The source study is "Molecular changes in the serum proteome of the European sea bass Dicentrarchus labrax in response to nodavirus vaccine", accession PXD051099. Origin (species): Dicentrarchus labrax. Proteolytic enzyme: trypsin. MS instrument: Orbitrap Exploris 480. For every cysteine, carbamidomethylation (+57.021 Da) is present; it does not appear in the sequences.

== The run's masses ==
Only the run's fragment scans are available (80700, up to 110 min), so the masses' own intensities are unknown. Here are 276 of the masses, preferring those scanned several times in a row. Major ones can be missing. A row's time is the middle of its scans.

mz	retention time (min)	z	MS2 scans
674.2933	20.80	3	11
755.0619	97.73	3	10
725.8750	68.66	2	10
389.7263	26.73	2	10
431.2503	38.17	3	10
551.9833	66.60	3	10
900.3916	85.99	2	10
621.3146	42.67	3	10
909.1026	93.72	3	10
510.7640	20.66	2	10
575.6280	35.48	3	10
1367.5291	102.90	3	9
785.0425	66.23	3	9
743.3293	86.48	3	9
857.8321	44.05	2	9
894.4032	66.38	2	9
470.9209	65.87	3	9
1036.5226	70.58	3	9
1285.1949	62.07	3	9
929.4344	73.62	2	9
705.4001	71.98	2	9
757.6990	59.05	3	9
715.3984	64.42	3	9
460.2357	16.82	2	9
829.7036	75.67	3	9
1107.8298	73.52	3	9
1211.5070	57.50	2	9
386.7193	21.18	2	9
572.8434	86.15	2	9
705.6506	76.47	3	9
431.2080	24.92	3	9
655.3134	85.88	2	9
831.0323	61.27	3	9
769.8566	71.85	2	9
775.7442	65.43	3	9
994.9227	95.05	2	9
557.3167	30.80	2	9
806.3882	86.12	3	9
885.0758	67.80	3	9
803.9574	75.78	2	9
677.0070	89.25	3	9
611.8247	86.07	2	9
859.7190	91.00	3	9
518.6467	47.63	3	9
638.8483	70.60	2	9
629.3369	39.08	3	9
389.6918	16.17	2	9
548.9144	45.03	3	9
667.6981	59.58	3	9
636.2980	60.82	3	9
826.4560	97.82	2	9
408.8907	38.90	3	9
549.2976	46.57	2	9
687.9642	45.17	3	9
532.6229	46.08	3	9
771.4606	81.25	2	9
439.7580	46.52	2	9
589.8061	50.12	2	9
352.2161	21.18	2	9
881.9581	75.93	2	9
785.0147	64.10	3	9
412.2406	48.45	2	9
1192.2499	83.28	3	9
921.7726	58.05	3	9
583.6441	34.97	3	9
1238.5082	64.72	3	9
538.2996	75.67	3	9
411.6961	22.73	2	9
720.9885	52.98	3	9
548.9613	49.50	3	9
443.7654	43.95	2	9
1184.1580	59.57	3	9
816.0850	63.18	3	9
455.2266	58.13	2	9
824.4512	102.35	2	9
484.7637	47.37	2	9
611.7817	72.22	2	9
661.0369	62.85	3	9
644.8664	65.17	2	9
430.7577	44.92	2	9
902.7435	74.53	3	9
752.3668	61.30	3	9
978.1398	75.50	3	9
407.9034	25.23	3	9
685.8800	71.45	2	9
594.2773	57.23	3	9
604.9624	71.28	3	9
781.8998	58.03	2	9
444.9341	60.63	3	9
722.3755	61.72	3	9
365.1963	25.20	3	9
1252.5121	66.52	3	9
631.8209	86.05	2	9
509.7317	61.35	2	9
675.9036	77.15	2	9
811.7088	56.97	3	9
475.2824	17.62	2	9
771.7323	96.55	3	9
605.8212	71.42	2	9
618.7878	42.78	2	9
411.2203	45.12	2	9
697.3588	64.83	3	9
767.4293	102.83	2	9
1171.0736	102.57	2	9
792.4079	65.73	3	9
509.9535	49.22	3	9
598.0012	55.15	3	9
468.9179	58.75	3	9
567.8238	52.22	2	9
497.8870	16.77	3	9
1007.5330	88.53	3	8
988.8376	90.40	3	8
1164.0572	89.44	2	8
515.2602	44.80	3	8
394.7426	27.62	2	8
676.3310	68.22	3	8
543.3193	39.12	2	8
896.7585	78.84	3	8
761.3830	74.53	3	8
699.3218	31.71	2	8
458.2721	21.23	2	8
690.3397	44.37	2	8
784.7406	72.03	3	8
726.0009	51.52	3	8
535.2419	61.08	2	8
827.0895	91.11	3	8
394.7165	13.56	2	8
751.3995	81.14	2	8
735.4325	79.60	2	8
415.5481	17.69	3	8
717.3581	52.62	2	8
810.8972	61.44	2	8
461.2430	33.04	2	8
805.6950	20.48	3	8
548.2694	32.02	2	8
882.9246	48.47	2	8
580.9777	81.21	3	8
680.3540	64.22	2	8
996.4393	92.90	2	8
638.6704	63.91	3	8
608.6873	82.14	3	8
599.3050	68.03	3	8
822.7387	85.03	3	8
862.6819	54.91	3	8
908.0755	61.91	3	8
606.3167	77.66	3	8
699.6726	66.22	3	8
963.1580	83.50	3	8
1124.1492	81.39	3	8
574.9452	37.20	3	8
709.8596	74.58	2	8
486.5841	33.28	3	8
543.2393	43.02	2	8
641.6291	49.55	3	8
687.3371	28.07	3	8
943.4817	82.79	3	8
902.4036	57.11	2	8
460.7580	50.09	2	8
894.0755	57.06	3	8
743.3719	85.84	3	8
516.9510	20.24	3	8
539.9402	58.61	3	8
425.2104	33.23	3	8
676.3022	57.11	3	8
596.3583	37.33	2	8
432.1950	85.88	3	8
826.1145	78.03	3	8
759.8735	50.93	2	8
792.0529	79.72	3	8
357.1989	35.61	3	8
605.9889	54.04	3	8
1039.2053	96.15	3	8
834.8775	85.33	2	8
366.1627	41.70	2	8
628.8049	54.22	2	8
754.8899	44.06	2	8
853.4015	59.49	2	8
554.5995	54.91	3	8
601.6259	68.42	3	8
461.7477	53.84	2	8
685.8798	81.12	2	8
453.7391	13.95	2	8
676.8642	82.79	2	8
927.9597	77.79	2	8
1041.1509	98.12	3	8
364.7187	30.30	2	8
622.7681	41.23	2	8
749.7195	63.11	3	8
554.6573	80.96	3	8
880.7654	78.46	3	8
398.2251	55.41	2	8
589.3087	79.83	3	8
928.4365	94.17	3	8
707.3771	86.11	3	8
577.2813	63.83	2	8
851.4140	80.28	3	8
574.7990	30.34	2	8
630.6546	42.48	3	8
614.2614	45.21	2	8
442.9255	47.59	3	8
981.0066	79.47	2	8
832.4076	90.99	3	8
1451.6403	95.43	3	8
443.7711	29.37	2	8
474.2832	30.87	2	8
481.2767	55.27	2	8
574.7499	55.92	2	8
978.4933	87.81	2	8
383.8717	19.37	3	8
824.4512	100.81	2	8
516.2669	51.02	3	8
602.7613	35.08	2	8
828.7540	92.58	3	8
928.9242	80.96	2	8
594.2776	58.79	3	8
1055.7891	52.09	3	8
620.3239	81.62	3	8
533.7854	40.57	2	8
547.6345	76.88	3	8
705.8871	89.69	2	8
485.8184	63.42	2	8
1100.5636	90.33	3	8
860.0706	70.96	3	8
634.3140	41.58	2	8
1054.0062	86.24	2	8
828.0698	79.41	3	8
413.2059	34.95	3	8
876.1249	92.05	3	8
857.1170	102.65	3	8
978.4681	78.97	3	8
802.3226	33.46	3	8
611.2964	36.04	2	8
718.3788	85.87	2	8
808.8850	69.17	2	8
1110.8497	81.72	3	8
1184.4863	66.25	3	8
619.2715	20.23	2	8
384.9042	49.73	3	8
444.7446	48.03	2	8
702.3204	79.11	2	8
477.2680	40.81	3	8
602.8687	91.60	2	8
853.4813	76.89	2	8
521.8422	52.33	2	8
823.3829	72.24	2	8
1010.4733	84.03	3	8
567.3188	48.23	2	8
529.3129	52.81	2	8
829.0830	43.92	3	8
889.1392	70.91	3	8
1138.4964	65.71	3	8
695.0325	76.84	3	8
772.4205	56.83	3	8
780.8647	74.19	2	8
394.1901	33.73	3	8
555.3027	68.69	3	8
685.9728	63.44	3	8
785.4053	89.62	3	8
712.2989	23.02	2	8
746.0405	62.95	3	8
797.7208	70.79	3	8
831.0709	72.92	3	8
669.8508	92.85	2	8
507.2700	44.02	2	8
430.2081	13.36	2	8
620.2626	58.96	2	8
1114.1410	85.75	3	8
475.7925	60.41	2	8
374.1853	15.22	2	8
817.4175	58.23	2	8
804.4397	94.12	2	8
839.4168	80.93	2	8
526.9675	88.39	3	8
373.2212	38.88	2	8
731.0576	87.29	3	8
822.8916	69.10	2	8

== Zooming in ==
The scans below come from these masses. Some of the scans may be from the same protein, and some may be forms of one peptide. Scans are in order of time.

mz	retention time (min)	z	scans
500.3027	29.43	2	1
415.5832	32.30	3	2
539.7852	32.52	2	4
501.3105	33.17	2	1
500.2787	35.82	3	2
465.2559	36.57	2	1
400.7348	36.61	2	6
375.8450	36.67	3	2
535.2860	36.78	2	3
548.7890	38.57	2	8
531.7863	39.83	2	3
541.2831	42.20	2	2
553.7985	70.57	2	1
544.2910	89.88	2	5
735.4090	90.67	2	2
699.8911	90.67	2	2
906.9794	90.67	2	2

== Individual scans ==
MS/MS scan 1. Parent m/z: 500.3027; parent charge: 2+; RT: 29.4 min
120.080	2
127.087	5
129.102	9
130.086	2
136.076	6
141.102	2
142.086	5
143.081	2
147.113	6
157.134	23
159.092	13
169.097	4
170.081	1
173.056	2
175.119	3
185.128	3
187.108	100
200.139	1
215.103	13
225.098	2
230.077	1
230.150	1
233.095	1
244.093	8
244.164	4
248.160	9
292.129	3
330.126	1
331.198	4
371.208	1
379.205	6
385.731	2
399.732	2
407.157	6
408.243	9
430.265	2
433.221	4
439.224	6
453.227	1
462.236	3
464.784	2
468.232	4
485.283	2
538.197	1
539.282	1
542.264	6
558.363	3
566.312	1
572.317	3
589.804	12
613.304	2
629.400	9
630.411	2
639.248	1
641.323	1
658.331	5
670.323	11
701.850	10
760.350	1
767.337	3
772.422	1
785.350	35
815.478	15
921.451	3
Match: AIWAKVSPK (secure)
Source protein: Globin domain-containing protein (LOC127357144, A0A8P4KR17)
Ion assignments: {"129.102": "y1-H2O+", "130.086": "y1-NH3+", "147.113": "y1+", "157.134": "a2+", "159.092": "Imm-W", "185.128": "b2+", "244.164": "y2+", "331.198": "y3+", "371.208": "b3+", "399.732": "y7-NH3++", "408.243": "y7++", "430.265": "y4+", "464.784": "y8++", "558.363": "y5+", "629.400": "y6+", "815.478": "y7+"}
Another precursor seems to contribute: DVDGAYMTK (2+), giving b2+ 215.103, y2+ 248.160, y4+ 542.264, y5+ 613.304, y6+ 670.323, y7+ 785.350

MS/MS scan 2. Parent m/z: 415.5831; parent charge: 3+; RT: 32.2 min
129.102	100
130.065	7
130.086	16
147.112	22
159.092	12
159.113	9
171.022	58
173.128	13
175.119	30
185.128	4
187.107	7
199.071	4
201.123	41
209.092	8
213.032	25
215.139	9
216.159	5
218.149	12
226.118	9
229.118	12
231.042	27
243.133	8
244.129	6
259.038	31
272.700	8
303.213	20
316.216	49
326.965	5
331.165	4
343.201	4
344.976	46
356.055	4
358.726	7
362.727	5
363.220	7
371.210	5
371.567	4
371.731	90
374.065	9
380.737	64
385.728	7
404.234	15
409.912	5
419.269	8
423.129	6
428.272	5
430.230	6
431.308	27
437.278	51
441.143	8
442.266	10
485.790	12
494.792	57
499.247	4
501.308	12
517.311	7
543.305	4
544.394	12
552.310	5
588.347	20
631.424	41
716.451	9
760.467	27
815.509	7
Match: DKSVVKAIWAK (secure)
Source protein: Globin domain-containing protein (LOC127357144, A0A8P4KR17)
Ion assignments: {"129.102": "y1-H2O+", "130.086": "y1-NH3+", "147.112": "y1+", "159.092": "Imm-W", "201.123": "y2-NH3+", "218.149": "y2+", "226.118": "b2-H2O+", "244.129": "b2+", "331.165": "b3+", "358.726": "y6++", "404.234": "y3+", "409.912": "precursor-NH3+++", "430.230": "b4+", "501.308": "y9++", "517.311": "y4+", "588.347": "y5+", "716.451": "y6+", "815.509": "y7+"}

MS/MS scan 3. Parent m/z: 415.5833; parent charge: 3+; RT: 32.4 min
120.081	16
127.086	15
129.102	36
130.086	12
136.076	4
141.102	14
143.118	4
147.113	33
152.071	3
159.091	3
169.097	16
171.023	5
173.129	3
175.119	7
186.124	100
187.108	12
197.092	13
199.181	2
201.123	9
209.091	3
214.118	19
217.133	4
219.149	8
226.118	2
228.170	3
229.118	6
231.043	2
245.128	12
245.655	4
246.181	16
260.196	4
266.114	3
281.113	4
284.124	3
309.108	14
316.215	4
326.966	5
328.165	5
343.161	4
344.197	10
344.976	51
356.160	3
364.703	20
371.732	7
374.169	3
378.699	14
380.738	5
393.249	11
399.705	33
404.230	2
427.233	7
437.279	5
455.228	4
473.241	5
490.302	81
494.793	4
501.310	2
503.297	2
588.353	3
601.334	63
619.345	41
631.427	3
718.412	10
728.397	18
Same precursor as scan 2 and at about the same time. Recurring here: that scan's y1+, y3+, y5+ and y9++.
Match: DKSVVKAIWAK (probable)
Source protein: Globin domain-containing protein (LOC127357144, A0A8P4KR17)
Ion assignments: {"129.102": "y1-H2O+", "130.086": "y1-NH3+", "147.113": "y1+", "159.091": "Imm-W", "201.123": "y2-NH3+", "226.118": "b2-H2O+", "404.230": "y3+", "501.310": "y9++", "588.353": "y5+"}

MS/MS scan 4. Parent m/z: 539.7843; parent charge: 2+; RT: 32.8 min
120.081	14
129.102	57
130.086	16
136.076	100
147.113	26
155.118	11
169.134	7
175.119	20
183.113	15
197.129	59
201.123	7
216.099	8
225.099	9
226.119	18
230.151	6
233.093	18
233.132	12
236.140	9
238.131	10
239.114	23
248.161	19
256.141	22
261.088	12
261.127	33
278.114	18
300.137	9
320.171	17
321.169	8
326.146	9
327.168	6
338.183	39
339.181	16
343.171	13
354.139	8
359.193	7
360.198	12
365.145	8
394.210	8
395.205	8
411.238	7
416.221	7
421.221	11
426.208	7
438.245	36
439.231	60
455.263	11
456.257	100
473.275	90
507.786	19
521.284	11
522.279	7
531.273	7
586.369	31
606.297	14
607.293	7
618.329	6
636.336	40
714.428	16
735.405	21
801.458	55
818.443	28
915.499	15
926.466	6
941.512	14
Match: M(+15.99)LT(-18.01)VYPQTK (probable)
Source protein: Globin domain-containing protein (LOC127357144, A0A8P4KR17)
Ion assignments: {"129.102": "y1-H2O+", "130.086": "y1-NH3+", "136.076": "Imm-Y", "147.113": "y1+", "197.129": "b2-CH4SO+", "230.151": "y2-H2O+", "233.132": "a2+", "248.161": "y2+", "261.127": "b2+", "327.168": "internal PQT", "359.193": "y3-NH3+", "455.263": "y4-H2O+", "473.275": "y4+", "507.786": "precursor-CH4SO++", "531.273": "precursor-NH3++", "606.297": "b5+", "618.329": "y5-H2O+", "636.336": "y5+", "735.405": "y6+", "818.443": "y7+"}

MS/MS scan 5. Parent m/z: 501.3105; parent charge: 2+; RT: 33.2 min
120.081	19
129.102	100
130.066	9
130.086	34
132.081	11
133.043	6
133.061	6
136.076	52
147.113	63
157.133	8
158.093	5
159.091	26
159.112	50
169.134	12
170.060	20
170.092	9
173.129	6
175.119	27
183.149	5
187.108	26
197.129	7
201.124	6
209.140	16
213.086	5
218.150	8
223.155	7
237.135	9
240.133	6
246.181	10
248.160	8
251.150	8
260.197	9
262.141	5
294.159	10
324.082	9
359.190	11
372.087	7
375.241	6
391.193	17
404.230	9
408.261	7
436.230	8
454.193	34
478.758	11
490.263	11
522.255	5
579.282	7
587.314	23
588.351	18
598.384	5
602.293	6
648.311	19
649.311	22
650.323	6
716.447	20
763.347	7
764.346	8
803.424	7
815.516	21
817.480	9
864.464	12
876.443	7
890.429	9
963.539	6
Relative to scan 2, the neutral mass is about 243.12 Da lighter. The peaks in common include scan 2's y1+, y2+, y3+, y5+, y6+ and y7+. Moved by the same mass: scan 2's b4+ to 187.108 (b2+ here).
Match: SVVKAIWAK (secure)
Source protein: Globin domain-containing protein (LOC127357144, A0A8P4KR17)
Ion assignments: {"129.102": "y1-H2O+", "130.086": "y1-NH3+", "147.113": "y1+", "159.091": "Imm-W", "159.112": "a2+", "187.108": "b2+", "201.124": "y2-NH3+", "218.150": "y2+", "404.230": "y3+", "408.261": "y7++", "588.351": "y5+", "716.447": "y6+", "815.516": "y7+"}

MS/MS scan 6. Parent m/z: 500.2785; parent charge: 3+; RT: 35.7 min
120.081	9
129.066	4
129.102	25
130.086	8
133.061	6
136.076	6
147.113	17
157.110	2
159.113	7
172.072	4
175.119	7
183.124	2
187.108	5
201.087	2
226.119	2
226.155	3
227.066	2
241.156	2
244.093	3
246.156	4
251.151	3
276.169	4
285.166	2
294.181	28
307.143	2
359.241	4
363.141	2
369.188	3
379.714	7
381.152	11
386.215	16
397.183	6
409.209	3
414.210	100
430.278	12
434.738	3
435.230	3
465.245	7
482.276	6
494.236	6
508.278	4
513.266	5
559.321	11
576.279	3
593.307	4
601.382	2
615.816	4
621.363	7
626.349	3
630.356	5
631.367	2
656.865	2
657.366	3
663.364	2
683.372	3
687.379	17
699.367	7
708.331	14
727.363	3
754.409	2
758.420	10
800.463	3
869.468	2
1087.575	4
Match: VSPKSAEIGAEALAR (secure)
Source protein: Globin domain-containing protein (LOC127357144, A0A8P4KR17)
Ion assignments: {"157.110": "y1-H2O+", "159.113": "a2+", "175.119": "y1+", "187.108": "b2+", "246.156": "y2+", "359.241": "y3+", "430.278": "y4+", "559.321": "y5+", "630.356": "y6+", "656.865": "y13++", "657.366": "y13++ isotope", "687.379": "y7+", "699.367": "b7+", "800.463": "y8+", "869.468": "b9+", "1087.575": "y11+"}

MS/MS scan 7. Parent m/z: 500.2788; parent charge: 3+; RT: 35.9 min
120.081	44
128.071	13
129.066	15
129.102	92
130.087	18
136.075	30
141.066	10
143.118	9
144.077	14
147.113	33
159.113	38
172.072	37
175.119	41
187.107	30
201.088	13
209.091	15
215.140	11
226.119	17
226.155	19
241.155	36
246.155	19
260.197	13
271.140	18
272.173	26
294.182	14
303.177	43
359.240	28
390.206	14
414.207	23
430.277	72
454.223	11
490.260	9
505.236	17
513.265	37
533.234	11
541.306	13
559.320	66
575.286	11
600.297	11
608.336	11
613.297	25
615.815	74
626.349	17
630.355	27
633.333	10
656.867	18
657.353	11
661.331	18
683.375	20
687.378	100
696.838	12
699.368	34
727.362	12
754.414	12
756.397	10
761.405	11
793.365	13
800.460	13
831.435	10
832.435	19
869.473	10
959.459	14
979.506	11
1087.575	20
The same precursor as scan 6 and at about the same time. The peaks in common include scan 6's y3+, y4+, y5+, y6+, y7+, y8+, y11+ and y13++.
Match: VSPKSAEIGAEALAR (secure)
Source protein: Globin domain-containing protein (LOC127357144, A0A8P4KR17)
Ion assignments: {"159.113": "a2+", "175.119": "y1+", "187.107": "b2+", "246.155": "y2+", "359.240": "y3+", "430.277": "y4+", "513.265": "internal PKSAE", "541.306": "y5-H2O+", "559.320": "y5+", "608.336": "y12++", "626.349": "internal PKSAEI", "630.355": "y6+", "656.867": "y13++", "687.378": "y7+", "699.368": "b7+", "800.460": "y8+", "869.473": "b9+", "1087.575": "y11+"}

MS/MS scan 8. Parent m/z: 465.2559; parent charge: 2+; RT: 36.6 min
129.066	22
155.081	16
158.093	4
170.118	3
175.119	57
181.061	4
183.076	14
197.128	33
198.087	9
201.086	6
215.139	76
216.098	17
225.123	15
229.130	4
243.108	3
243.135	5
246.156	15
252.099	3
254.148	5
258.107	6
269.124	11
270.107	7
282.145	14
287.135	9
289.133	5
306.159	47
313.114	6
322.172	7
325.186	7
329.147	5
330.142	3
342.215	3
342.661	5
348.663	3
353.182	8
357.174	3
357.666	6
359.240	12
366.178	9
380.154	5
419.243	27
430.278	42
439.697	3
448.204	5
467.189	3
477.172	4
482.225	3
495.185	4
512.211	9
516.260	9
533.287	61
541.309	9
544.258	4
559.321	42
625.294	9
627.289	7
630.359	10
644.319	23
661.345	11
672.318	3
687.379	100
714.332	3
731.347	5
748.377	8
Relative to scan 6, the neutral mass is about 569.32 Da lighter. Recurring here: scan 6's y1+, y2+, y3+, y4+, y5+, y6+ and y7+.
Match: EIGAEALAR (secure)
Source protein: Globin domain-containing protein (LOC127357144, A0A8P4KR17)
Ion assignments: {"129.066": "internal GA", "158.093": "y1-NH3+", "175.119": "y1+", "183.076": "internal AE-H2O", "201.086": "internal AE", "215.139": "a2+", "225.123": "b2-H2O+", "229.130": "y2-NH3+", "243.135": "b2+", "246.156": "y2+", "258.107": "internal GAE", "282.145": "b3-H2O+", "329.147": "internal GAEA", "342.215": "y3-NH3+", "353.182": "b4-H2O+", "359.240": "y3+", "430.278": "y4+", "482.225": "b5-H2O+", "541.309": "y5-H2O+", "559.321": "y5+", "630.359": "y6+", "687.379": "y7+"}

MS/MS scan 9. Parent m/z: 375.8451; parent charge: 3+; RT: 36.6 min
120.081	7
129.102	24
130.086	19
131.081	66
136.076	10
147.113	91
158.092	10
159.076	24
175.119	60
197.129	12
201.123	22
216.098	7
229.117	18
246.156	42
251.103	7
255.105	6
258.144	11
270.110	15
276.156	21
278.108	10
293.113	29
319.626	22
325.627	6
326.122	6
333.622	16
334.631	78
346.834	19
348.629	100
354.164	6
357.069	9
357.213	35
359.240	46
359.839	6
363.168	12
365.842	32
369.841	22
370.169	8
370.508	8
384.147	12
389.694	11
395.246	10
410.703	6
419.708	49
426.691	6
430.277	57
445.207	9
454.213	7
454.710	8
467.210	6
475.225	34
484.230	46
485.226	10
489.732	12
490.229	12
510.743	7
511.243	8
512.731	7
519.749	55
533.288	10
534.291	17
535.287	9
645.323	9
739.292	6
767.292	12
Relative to scan 8, the neutral mass is about 196.02 Da heavier. Shared peaks include that scan's y1+, y2+, y3+ and y4+.
Match: SAEIGAEALAR with a calcium ion in place of two protons (+37.947 Da) (unlocalised) (probable)
Source protein: Globin domain-containing protein (LOC127357144, A0A8P4KR17)
Ion assignments: {"131.081": "a2+", "158.092": "y1-NH3+", "159.076": "b2+", "175.119": "y1+", "246.156": "y2+", "270.110": "b3-H2O+", "346.834": "y10+++", "354.164": "y7-H2O++", "359.240": "y3+", "363.168": "y7++", "369.841": "precursor-H2O+++", "370.169": "precursor-NH3+++", "410.703": "y8-H2O++", "419.708": "y8++", "430.277": "y4+", "475.225": "y9-H2O++", "484.230": "y9++", "510.743": "y10-H2O++", "511.243": "y10-H2O++ isotope", "519.749": "y10++", "739.292": "a8+", "767.292": "b8+"}

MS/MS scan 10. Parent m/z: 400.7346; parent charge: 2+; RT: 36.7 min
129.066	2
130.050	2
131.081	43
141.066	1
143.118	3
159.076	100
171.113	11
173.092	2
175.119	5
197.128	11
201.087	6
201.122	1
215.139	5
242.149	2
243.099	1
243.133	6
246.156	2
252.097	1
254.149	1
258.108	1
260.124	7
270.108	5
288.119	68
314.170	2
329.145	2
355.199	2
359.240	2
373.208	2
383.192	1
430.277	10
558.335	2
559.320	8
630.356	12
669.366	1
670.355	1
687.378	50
Against scan 8, this peptide measures about 129.04 Da lighter. Recurring here: scan 8's y1+, y2+, y3+, y4+, y5+, y6+ and y7+.
Match: IGAEALAR (secure)
Source protein: Globin domain-containing protein (LOC127357144, A0A8P4KR17)
Ion assignments: {"143.118": "a2+", "171.113": "b2+", "175.119": "y1+", "242.149": "b3+", "246.156": "y2+", "258.108": "internal GAE", "314.170": "internal EAL", "329.145": "internal GAEA", "359.240": "y3+", "430.277": "y4+", "559.320": "y5+", "630.356": "y6+", "669.366": "y7-H2O+", "670.355": "y7-NH3+", "687.378": "y7+"}

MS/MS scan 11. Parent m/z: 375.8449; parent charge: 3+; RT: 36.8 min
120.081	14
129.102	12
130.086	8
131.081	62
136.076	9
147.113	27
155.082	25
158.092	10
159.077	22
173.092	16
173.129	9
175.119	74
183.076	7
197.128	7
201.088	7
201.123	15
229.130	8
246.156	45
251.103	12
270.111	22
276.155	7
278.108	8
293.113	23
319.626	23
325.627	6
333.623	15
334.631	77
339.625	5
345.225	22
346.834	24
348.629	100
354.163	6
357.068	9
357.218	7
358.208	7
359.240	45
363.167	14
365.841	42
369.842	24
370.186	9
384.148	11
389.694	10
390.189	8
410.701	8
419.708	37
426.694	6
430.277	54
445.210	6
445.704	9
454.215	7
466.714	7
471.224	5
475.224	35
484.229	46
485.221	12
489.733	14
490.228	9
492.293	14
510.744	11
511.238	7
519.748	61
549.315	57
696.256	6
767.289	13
Same precursor as scan 9 and at about the same time. Recurring here: that scan's y2+, y3+, y4+, y7++, y8++, y9++, y10++ and y10+++.
Match: SAEIGAEALAR, carrying a calcium ion in place of two protons (+37.947 Da) at an undetermined site (probable)
Source protein: Globin domain-containing protein (LOC127357144, A0A8P4KR17)
Ion assignments: {"131.081": "a2+", "158.092": "y1-NH3+", "159.077": "b2+", "173.092": "internal AE-CO", "175.119": "y1+", "183.076": "internal AE-H2O", "201.088": "internal AE", "229.130": "y2-NH3+", "246.156": "y2+", "270.111": "b3-H2O+", "346.834": "y10+++", "354.163": "y7-H2O++", "359.240": "y3+", "363.167": "y7++", "369.842": "precursor-H2O+++", "410.701": "y8-H2O++", "419.708": "y8++", "430.277": "y4+", "475.224": "y9-H2O++", "484.229": "y9++", "510.744": "y10-H2O++", "511.238": "y10-NH3++", "519.748": "y10++", "696.256": "b7+", "767.289": "b8+"}

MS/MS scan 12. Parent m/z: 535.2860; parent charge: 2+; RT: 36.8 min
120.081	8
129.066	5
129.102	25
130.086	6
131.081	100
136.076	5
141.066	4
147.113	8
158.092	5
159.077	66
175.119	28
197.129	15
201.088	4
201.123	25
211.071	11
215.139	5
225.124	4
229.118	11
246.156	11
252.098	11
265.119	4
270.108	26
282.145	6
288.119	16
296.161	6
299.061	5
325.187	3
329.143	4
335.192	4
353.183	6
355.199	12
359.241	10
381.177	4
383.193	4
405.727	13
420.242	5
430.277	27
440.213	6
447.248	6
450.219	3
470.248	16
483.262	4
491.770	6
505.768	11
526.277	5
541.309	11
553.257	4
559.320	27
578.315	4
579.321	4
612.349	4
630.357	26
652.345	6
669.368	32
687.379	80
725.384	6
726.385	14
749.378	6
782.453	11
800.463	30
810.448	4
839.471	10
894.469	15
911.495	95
Relative to scan 11, the neutral mass is about 55.96 Da lighter. Recurring here: scan 11's b2+, y1+, y2+, y3+ and y4+. Shifted by that mass, divided by the ion's charge: that scan's y10++ to 491.770.
Match: SAE(-18.01)IGAEALAR (probable)
Source protein: Globin domain-containing protein (LOC127357144, A0A8P4KR17)
Ion assignments: {"129.066": "internal GA", "131.081": "a2+", "141.066": "b2-H2O+", "158.092": "y1-NH3+", "159.077": "b2+", "175.119": "y1+", "197.129": "internal E(-18.01)I-CO", "201.088": "internal AE", "225.124": "internal E(-18.01)I", "246.156": "y2+", "252.098": "b3-H2O+", "270.108": "b3+", "282.145": "internal E(-18.01)IG", "296.161": "internal AE(-18.01)I", "353.183": "internal AE(-18.01)IG", "355.199": "a4+", "359.241": "y3+", "383.193": "b4+", "430.277": "y4+", "440.213": "b5+", "447.248": "y9-H2O++", "491.770": "y10++", "526.277": "precursor-H2O++", "541.309": "y5-H2O+", "559.320": "y5+", "612.349": "y6-H2O+", "630.357": "y6+", "669.368": "y7-H2O+", "687.379": "y7+", "782.453": "y8-H2O+", "800.463": "y8+", "894.469": "y9-NH3+", "911.495": "y9+"}

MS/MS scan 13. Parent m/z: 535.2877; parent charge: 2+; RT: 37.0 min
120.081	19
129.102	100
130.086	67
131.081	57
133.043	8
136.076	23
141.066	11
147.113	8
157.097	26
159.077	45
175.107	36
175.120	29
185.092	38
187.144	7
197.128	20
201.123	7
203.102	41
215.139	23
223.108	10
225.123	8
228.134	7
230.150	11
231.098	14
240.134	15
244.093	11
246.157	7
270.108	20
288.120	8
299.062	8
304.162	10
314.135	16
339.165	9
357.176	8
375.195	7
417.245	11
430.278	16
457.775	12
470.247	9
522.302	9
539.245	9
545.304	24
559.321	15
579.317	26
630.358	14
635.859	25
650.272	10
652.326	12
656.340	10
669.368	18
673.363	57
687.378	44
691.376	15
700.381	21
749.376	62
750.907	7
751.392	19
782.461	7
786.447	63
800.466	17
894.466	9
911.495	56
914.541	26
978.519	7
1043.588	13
The same precursor as scan 12 and at about the same time. The peaks in common include that scan's y1+, y2+, y4+, y5+, y6+, y7+, y8+ and y9+.
Match: SAE(-18.01)IGAEALAR (probable)
Source protein: Globin domain-containing protein (LOC127357144, A0A8P4KR17)
Ion assignments: {"131.081": "a2+", "141.066": "b2-H2O+", "159.077": "b2+", "175.120": "y1+", "246.157": "y2+", "270.108": "b3+", "430.278": "y4+", "559.321": "y5+", "630.358": "y6+", "669.368": "y7-H2O+", "687.378": "y7+", "800.466": "y8+", "894.466": "y9-NH3+", "911.495": "y9+"}

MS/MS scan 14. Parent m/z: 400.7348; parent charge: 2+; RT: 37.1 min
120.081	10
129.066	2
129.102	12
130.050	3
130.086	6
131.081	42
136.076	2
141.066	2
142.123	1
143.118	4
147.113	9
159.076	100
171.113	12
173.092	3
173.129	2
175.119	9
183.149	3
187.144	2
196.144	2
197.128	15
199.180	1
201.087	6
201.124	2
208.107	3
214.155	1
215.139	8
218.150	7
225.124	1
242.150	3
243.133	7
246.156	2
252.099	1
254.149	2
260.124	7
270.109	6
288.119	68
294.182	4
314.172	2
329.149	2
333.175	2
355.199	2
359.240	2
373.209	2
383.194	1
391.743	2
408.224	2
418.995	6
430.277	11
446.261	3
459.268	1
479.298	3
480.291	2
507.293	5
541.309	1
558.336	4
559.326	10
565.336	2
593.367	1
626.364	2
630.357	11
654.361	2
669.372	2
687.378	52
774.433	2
Same precursor as scan 10 and at about the same time. Shared peaks include scan 10's b2+, b3+, y1+, y2+, y3+, y4+, y6+ and y7+.
Match: IGAEALAR (secure)
Source protein: Globin domain-containing protein (LOC127357144, A0A8P4KR17)
Ion assignments: {"143.118": "a2+", "171.113": "b2+", "175.119": "y1+", "214.155": "a3+", "242.150": "b3+", "246.156": "y2+", "314.172": "internal EAL", "359.240": "y3+", "430.277": "y4+", "541.309": "y5-H2O+", "630.357": "y6+", "669.372": "y7-H2O+", "687.378": "y7+"}

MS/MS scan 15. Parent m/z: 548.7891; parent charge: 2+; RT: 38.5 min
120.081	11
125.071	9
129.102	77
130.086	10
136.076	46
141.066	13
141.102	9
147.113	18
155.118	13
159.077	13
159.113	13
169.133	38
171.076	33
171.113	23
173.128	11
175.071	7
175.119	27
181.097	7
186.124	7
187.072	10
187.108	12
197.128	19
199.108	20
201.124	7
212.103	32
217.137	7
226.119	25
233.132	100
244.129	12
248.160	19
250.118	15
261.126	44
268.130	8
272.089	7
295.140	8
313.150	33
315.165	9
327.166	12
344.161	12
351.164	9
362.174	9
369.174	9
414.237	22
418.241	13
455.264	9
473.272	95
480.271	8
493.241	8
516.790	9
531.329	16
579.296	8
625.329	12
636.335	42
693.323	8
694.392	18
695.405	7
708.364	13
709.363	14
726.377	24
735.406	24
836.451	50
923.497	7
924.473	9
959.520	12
Relative to scan 4, the neutral mass is about 18.01 Da heavier. Recurring here: scan 4's b2+, y1+, y2+, y4+, y5+ and y6+. Moved by the same mass: scan 4's y7+ to 836.451.
Match: M(+15.99)LTVYPQTK (secure)
Source protein: Globin domain-containing protein (LOC127357144, A0A8P4KR17)
Ion assignments: {"129.102": "y1-H2O+", "130.086": "y1-NH3+", "136.076": "Imm-Y", "147.113": "y1+", "197.128": "b2-CH4SO+", "233.132": "a2+", "248.160": "y2+", "261.126": "b2+", "327.166": "internal PQT", "344.161": "b3-H2O+", "362.174": "b3+", "455.264": "y4-H2O+", "473.272": "y4+", "516.790": "precursor-CH4SO++", "636.335": "y5+", "735.406": "y6+", "836.451": "y7+"}

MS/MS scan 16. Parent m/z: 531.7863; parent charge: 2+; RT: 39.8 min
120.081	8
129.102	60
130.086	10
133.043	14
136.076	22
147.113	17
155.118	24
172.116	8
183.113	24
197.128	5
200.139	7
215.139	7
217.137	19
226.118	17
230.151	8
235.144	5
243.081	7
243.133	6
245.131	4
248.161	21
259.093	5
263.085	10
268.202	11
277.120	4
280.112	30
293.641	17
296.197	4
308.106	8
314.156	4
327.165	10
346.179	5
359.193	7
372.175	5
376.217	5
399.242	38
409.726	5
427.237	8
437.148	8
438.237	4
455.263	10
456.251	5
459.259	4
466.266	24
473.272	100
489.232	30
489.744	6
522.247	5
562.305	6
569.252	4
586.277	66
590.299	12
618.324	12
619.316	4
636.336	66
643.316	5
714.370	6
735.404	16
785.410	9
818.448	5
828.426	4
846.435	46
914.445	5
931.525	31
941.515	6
Relative to scan 4, this peptide measures about 16.00 Da lighter. Recurring here: scan 4's y1+, y2+, y4+, y5+, y6+ and y7+. Shifted by that mass: that scan's b2+ to 245.131, b5+ to 590.299.
Match: MLT(-18.01)VYPQTK (probable)
Source protein: Globin domain-containing protein (LOC127357144, A0A8P4KR17)
Ion assignments: {"129.102": "y1-H2O+", "130.086": "y1-NH3+", "136.076": "Imm-Y", "147.113": "y1+", "155.118": "internal T(-18.01)V-CO", "183.113": "internal T(-18.01)V", "197.128": "internal LT(-18.01)", "217.137": "a2+", "226.118": "internal PQ", "230.151": "y2-H2O+", "245.131": "b2+", "248.161": "y2+", "296.197": "internal LT(-18.01)V", "327.165": "internal PQT", "346.179": "internal T(-18.01)VY", "359.193": "y3-NH3+", "376.217": "y3+", "399.242": "a4+", "409.726": "y7++", "427.237": "b4+", "455.263": "y4-H2O+", "459.259": "internal LT(-18.01)VY", "466.266": "y8++", "473.272": "y4+", "562.305": "a5+", "590.299": "b5+", "618.324": "y5-H2O+", "636.336": "y5+", "735.404": "y6+", "818.448": "y7+", "931.525": "y8+"}

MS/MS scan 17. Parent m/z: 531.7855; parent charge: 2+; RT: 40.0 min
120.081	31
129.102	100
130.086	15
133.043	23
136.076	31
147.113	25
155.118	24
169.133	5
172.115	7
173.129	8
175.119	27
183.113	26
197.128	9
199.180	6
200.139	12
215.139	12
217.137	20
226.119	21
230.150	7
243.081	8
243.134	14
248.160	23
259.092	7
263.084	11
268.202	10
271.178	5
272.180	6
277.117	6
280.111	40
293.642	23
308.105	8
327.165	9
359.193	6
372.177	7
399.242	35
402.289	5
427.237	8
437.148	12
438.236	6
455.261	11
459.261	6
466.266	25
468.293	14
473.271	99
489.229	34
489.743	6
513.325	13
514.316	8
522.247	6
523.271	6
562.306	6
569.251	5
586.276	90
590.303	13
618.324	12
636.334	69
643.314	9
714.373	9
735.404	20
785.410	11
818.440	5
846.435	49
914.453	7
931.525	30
Same precursor as scan 16 and at about the same time. The peaks in common include scan 16's y1+, y2+, y4+, y5+, y6+, y7+, y8+ and y8++.
Match: MLT(-18.01)VYPQTK (probable)
Source protein: Globin domain-containing protein (LOC127357144, A0A8P4KR17)
Ion assignments: {"129.102": "y1-H2O+", "130.086": "y1-NH3+", "136.076": "Imm-Y", "147.113": "y1+", "217.137": "a2+", "230.150": "y2-H2O+", "248.160": "y2+", "327.165": "internal PQT", "359.193": "y3-NH3+", "399.242": "a4+", "427.237": "b4+", "455.261": "y4-H2O+", "459.261": "internal LT(-18.01)VY", "466.266": "y8++", "473.271": "y4+", "523.271": "precursor-NH3++", "562.306": "a5+", "590.303": "b5+", "618.324": "y5-H2O+", "636.334": "y5+", "735.404": "y6+", "818.440": "y7+", "931.525": "y8+"}

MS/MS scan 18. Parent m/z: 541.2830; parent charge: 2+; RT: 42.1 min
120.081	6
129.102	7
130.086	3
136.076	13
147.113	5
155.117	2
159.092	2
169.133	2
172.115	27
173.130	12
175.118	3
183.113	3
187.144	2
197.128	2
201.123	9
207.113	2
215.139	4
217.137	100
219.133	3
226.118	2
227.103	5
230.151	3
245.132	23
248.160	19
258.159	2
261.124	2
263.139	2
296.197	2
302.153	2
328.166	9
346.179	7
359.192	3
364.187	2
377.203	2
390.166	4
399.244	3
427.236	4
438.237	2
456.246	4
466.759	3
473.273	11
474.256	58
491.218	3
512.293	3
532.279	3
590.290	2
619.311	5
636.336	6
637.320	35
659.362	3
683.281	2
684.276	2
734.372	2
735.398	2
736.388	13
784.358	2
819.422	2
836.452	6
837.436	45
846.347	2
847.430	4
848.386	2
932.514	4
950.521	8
Against scan 16, this peptide measures about 18.99 Da heavier. Shared peaks include that scan's b2+, y1+ and y2+. Moved by the same mass: scan 16's y7+ to 837.436, y8+ to 950.521.
Match: MLTVYPQ(+0.98)TK (secure)
Source protein: Globin domain-containing protein (LOC127357144, A0A8P4KR17)
Ion assignments: {"129.102": "y1-H2O+", "130.086": "y1-NH3+", "136.076": "Imm-Y", "147.113": "y1+", "173.130": "internal TV-CO", "183.113": "internal TV-H2O", "187.144": "internal LT-CO", "197.128": "internal LT-H2O", "201.123": "internal TV", "215.139": "internal LT", "217.137": "a2+", "227.103": "internal PQ(+0.98)", "230.151": "y2-H2O+", "245.132": "b2+", "248.160": "y2+", "261.124": "internal YP", "263.139": "internal VY", "328.166": "b3-H2O+", "346.179": "b3+", "359.192": "y3-H2O+", "364.187": "internal TVY", "377.203": "y3+", "390.166": "internal YPQ(+0.98)", "427.236": "b4-H2O+", "456.246": "y4-H2O+", "466.759": "y8-H2O++", "474.256": "y4+", "491.218": "internal YPQ(+0.98)T", "532.279": "precursor-H2O++", "619.311": "y5-H2O+", "637.320": "y5+", "736.388": "y6+", "819.422": "y7-H2O+", "837.436": "y7+", "932.514": "y8-H2O+", "950.521": "y8+"}

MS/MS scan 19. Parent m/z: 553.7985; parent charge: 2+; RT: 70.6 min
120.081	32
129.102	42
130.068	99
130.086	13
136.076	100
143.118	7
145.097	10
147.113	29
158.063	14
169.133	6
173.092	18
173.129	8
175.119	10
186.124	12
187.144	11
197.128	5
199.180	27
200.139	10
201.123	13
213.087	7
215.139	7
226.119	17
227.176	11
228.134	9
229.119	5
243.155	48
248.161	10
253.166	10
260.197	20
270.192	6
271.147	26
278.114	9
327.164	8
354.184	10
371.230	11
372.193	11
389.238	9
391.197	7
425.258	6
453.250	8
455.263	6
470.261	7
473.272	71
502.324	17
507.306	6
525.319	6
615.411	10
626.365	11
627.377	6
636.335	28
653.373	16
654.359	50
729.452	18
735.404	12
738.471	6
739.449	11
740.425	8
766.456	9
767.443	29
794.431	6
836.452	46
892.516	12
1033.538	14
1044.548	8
Compared with scan 15, this peptide measures about 10.02 Da heavier. Shared peaks include scan 15's y1+, y2+, y4+, y5+, y6+ and y7+. Moved by the same mass: that scan's b2+ to 271.147, b3+ to 372.193.
Match: (+26.02)-MLTVYPQTK (probable)
Source protein: Globin domain-containing protein (LOC127357144, A0A8P4KR17)
Ion assignments: {"129.102": "y1-H2O+", "130.068": "a1+", "130.086": "y1-NH3+", "136.076": "Imm-Y", "147.113": "y1+", "158.063": "b1+", "173.129": "internal TV-CO", "187.144": "internal LT-CO", "197.128": "internal LT-H2O", "201.123": "internal TV", "215.139": "internal LT", "226.119": "internal PQ", "228.134": "y4-H2O++", "243.155": "a2+", "248.161": "y2+", "271.147": "b2+", "327.164": "internal PQT", "354.184": "b3-H2O+", "372.193": "b3+", "453.250": "b4-H2O+", "455.263": "y4-H2O+", "473.272": "y4+", "636.335": "y5+", "735.404": "y6+", "836.452": "y7+"}

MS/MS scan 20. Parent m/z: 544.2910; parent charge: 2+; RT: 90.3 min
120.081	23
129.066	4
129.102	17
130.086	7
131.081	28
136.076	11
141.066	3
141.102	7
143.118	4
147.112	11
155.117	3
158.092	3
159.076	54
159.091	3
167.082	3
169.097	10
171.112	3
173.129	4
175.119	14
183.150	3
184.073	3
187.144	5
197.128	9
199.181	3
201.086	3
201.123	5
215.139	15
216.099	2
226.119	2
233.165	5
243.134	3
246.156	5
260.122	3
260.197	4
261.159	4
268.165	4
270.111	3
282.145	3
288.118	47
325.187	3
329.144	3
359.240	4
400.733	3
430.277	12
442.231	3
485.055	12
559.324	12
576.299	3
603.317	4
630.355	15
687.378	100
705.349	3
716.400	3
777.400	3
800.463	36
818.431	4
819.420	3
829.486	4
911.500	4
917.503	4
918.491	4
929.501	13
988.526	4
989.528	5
Relative to scan 13, the neutral mass is about 18.01 Da heavier. Shared peaks include scan 13's b2+, y1+, y2+, y4+, y5+, y6+, y7+ and y8+. Shifted by that mass: that scan's b3+ to 288.118, y9+ to 929.501.
Match: SAEIGAEALAR (secure)
Source protein: Globin domain-containing protein (LOC127357144, A0A8P4KR17)
Ion assignments: {"129.066": "internal GA", "131.081": "a2+", "141.066": "b2-H2O+", "143.118": "internal IG-CO", "158.092": "y1-NH3+", "159.076": "b2+", "171.112": "internal IG", "175.119": "y1+", "201.086": "internal AE", "215.139": "internal EI-CO", "243.134": "internal EI", "246.156": "y2+", "260.122": "a3+", "270.111": "b3-H2O+", "288.118": "b3+", "329.144": "internal GAEA", "359.240": "y3+", "400.733": "y8++", "430.277": "y4+", "559.324": "y5+", "630.355": "y6+", "687.378": "y7+", "800.463": "y8+", "911.500": "y9-H2O+", "929.501": "y9+"}

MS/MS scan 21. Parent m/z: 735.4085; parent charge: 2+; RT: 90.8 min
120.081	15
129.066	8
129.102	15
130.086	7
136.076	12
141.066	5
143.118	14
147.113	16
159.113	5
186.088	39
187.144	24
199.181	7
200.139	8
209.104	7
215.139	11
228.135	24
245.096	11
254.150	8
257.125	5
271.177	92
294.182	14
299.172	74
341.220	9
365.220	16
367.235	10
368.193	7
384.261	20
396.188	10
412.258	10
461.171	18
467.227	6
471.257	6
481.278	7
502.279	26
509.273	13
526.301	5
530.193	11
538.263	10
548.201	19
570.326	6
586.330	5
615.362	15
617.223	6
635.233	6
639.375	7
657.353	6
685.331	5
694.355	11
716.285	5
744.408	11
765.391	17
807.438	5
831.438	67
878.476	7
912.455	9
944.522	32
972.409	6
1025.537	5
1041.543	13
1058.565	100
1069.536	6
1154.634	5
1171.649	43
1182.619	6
Match: AGGLINLSELHAFK (secure)
Source protein: a variant or close relative of Globin domain-containing protein (LOC127357144, A0A8P4KR17)
Ion assignments: {"120.081": "Imm-F", "129.066": "b2+", "129.102": "y1-H2O+", "130.086": "y1-NH3+", "147.113": "y1+", "186.088": "b3+", "200.139": "internal IN-CO", "209.104": "internal HA", "228.135": "internal IN", "271.177": "a4+", "294.182": "y2+", "299.172": "b4+", "341.220": "internal LIN", "365.220": "y3+", "384.261": "a5+", "412.258": "b5+", "467.227": "internal SELH", "502.279": "y4+", "509.273": "b6-NH3+", "526.301": "b6+", "586.330": "y10++", "615.362": "y5+", "744.408": "y6+", "831.438": "y7+", "944.522": "y8+", "1041.543": "y9-NH3+", "1058.565": "y9+", "1171.649": "y10+"}

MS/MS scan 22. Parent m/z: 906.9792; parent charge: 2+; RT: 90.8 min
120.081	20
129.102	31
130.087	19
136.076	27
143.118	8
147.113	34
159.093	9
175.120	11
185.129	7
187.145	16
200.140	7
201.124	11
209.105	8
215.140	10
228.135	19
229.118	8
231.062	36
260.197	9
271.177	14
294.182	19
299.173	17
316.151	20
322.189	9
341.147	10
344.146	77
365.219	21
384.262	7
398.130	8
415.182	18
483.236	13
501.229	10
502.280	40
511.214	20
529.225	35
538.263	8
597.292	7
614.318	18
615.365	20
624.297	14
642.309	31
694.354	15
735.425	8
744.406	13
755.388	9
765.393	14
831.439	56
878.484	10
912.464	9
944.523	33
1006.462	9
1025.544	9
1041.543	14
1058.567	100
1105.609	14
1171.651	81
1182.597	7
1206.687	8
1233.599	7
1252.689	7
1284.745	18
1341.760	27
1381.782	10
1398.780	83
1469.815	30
Relative to scan 21, this peptide measures about 343.14 Da heavier. The peaks in common include that scan's y3+, y4+, y5+, y6+, y7+, y8+, y9+ and y10+. Moved by the same mass: scan 21's b3+ to 529.225 (b6+ here), b4+ to 642.309 (b7+ here).
Match: DDLAGGLINLSELHAFK (secure)
Source protein: a variant or close relative of Globin domain-containing protein (LOC127357144, A0A8P4KR17)
Ion assignments: {"120.081": "Imm-F", "129.102": "y1-H2O+", "130.087": "y1-NH3+", "147.113": "y1+", "185.129": "internal LA", "200.140": "internal IN-CO", "201.124": "internal LS", "209.105": "internal HA", "228.135": "internal IN", "229.118": "internal DL", "231.062": "b2+", "294.182": "y2+", "299.173": "internal LAGG", "316.151": "a3+", "322.189": "internal LHA", "344.146": "b3+", "365.219": "y3+", "415.182": "b4+", "501.229": "a6+", "502.280": "y4+", "511.214": "b6-H2O+", "529.225": "b6+", "614.318": "a7+", "615.365": "y5+", "624.297": "b7-H2O+", "642.309": "b7+", "744.406": "y6+", "831.439": "y7+", "944.523": "y8+", "1041.543": "y9-NH3+", "1058.567": "y9+", "1171.651": "y10+", "1284.745": "y11+", "1341.760": "y12+", "1398.780": "y13+", "1469.815": "y14+"}

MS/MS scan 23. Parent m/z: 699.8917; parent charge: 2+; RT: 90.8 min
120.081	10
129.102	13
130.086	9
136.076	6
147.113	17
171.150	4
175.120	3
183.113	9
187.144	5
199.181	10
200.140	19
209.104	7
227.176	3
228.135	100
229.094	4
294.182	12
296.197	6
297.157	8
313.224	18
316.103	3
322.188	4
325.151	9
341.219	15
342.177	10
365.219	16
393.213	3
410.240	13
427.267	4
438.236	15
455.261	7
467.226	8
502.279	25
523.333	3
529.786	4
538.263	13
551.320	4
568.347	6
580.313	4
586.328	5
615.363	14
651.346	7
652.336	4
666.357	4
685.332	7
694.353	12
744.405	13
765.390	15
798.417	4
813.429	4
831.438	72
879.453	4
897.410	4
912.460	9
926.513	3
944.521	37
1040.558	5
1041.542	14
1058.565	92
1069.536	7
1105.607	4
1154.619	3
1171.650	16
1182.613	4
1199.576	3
Against scan 21, this peptide measures about 71.03 Da lighter. The peaks in common include that scan's y4+, y5+, y6+, y7+, y8+, y9+, y10+ and y10++. Shifted by that mass: scan 21's b4+ to 228.135 (b3+ here), b5+ to 341.219 (b4+ here), b6+ to 455.261 (b5+ here).
Match: GGLINLSELHAFK (secure)
Source protein: a variant or close relative of Globin domain-containing protein (LOC127357144, A0A8P4KR17)
Ion assignments: {"120.081": "Imm-F", "129.102": "y1-H2O+", "130.086": "y1-NH3+", "147.113": "y1+", "199.181": "internal LI-CO", "200.140": "a3+", "209.104": "internal HA", "227.176": "internal LI", "228.135": "b3+", "294.182": "y2+", "313.224": "a4+", "322.188": "internal LHA", "341.219": "b4+", "365.219": "y3+", "427.267": "a5+", "438.236": "b5-NH3+", "455.261": "b5+", "467.226": "internal SELH", "502.279": "y4+", "529.786": "y9++", "551.320": "b6-NH3+", "568.347": "b6+", "586.328": "y10++", "615.363": "y5+", "744.405": "y6+", "813.429": "y7-H2O+", "831.438": "y7+", "926.513": "y8-H2O+", "944.521": "y8+", "1040.558": "y9-H2O+", "1041.542": "y9-NH3+", "1058.565": "y9+", "1105.607": "b11+", "1154.619": "y10-NH3+", "1171.650": "y10+"}

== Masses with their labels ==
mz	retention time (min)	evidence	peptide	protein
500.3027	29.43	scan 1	AIWAKVSPK	Globin domain-containing protein (A0A8P4KR17)
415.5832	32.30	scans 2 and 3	DKSVVKAIWAK	Globin domain-containing protein (A0A8P4KR17)
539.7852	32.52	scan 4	M(+15.99)LT(-18.01)VYPQTK	Globin domain-containing protein (A0A8P4KR17)
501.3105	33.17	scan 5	SVVKAIWAK	Globin domain-containing protein (A0A8P4KR17)
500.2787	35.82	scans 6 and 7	VSPKSAEIGAEALAR	Globin domain-containing protein (A0A8P4KR17)
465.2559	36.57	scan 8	EIGAEALAR	Globin domain-containing protein (A0A8P4KR17)
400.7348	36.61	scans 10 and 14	IGAEALAR	Globin domain-containing protein (A0A8P4KR17)
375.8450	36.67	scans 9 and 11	SAEIGAEALAR and a calcium ion in place of two protons (+37.947 Da), position not fixed by the fragments	Globin domain-containing protein (A0A8P4KR17)
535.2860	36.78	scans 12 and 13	SAE(-18.01)IGAEALAR	Globin domain-containing protein (A0A8P4KR17)
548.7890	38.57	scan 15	M(+15.99)LTVYPQTK	Globin domain-containing protein (A0A8P4KR17)
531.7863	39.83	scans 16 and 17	MLT(-18.01)VYPQTK	Globin domain-containing protein (A0A8P4KR17)
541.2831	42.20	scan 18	MLTVYPQ(+0.98)TK	Globin domain-containing protein (A0A8P4KR17)
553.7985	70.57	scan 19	(+26.02)-MLTVYPQTK	Globin domain-containing protein (A0A8P4KR17)
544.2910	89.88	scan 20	SAEIGAEALAR	Globin domain-containing protein (A0A8P4KR17)
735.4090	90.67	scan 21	AGGLINLSELHAFK	a variant or close relative of Globin domain-containing protein (A0A8P4KR17)
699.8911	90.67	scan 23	GGLINLSELHAFK	a variant or close relative of Globin domain-containing protein (A0A8P4KR17)
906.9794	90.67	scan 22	DDLAGGLINLSELHAFK	a variant or close relative of Globin domain-containing protein (A0A8P4KR17)

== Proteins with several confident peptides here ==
- Scans 1, 2, 3, 4, 5, 6, 7, 8, 9, 10, 11, 12, 13, 14, 15, 16, 17, 18, 19, 20, 21, 22 and 23: 11 peptides of Globin domain-containing protein (LOC127357144, A0A8P4KR17) or of its close relatives.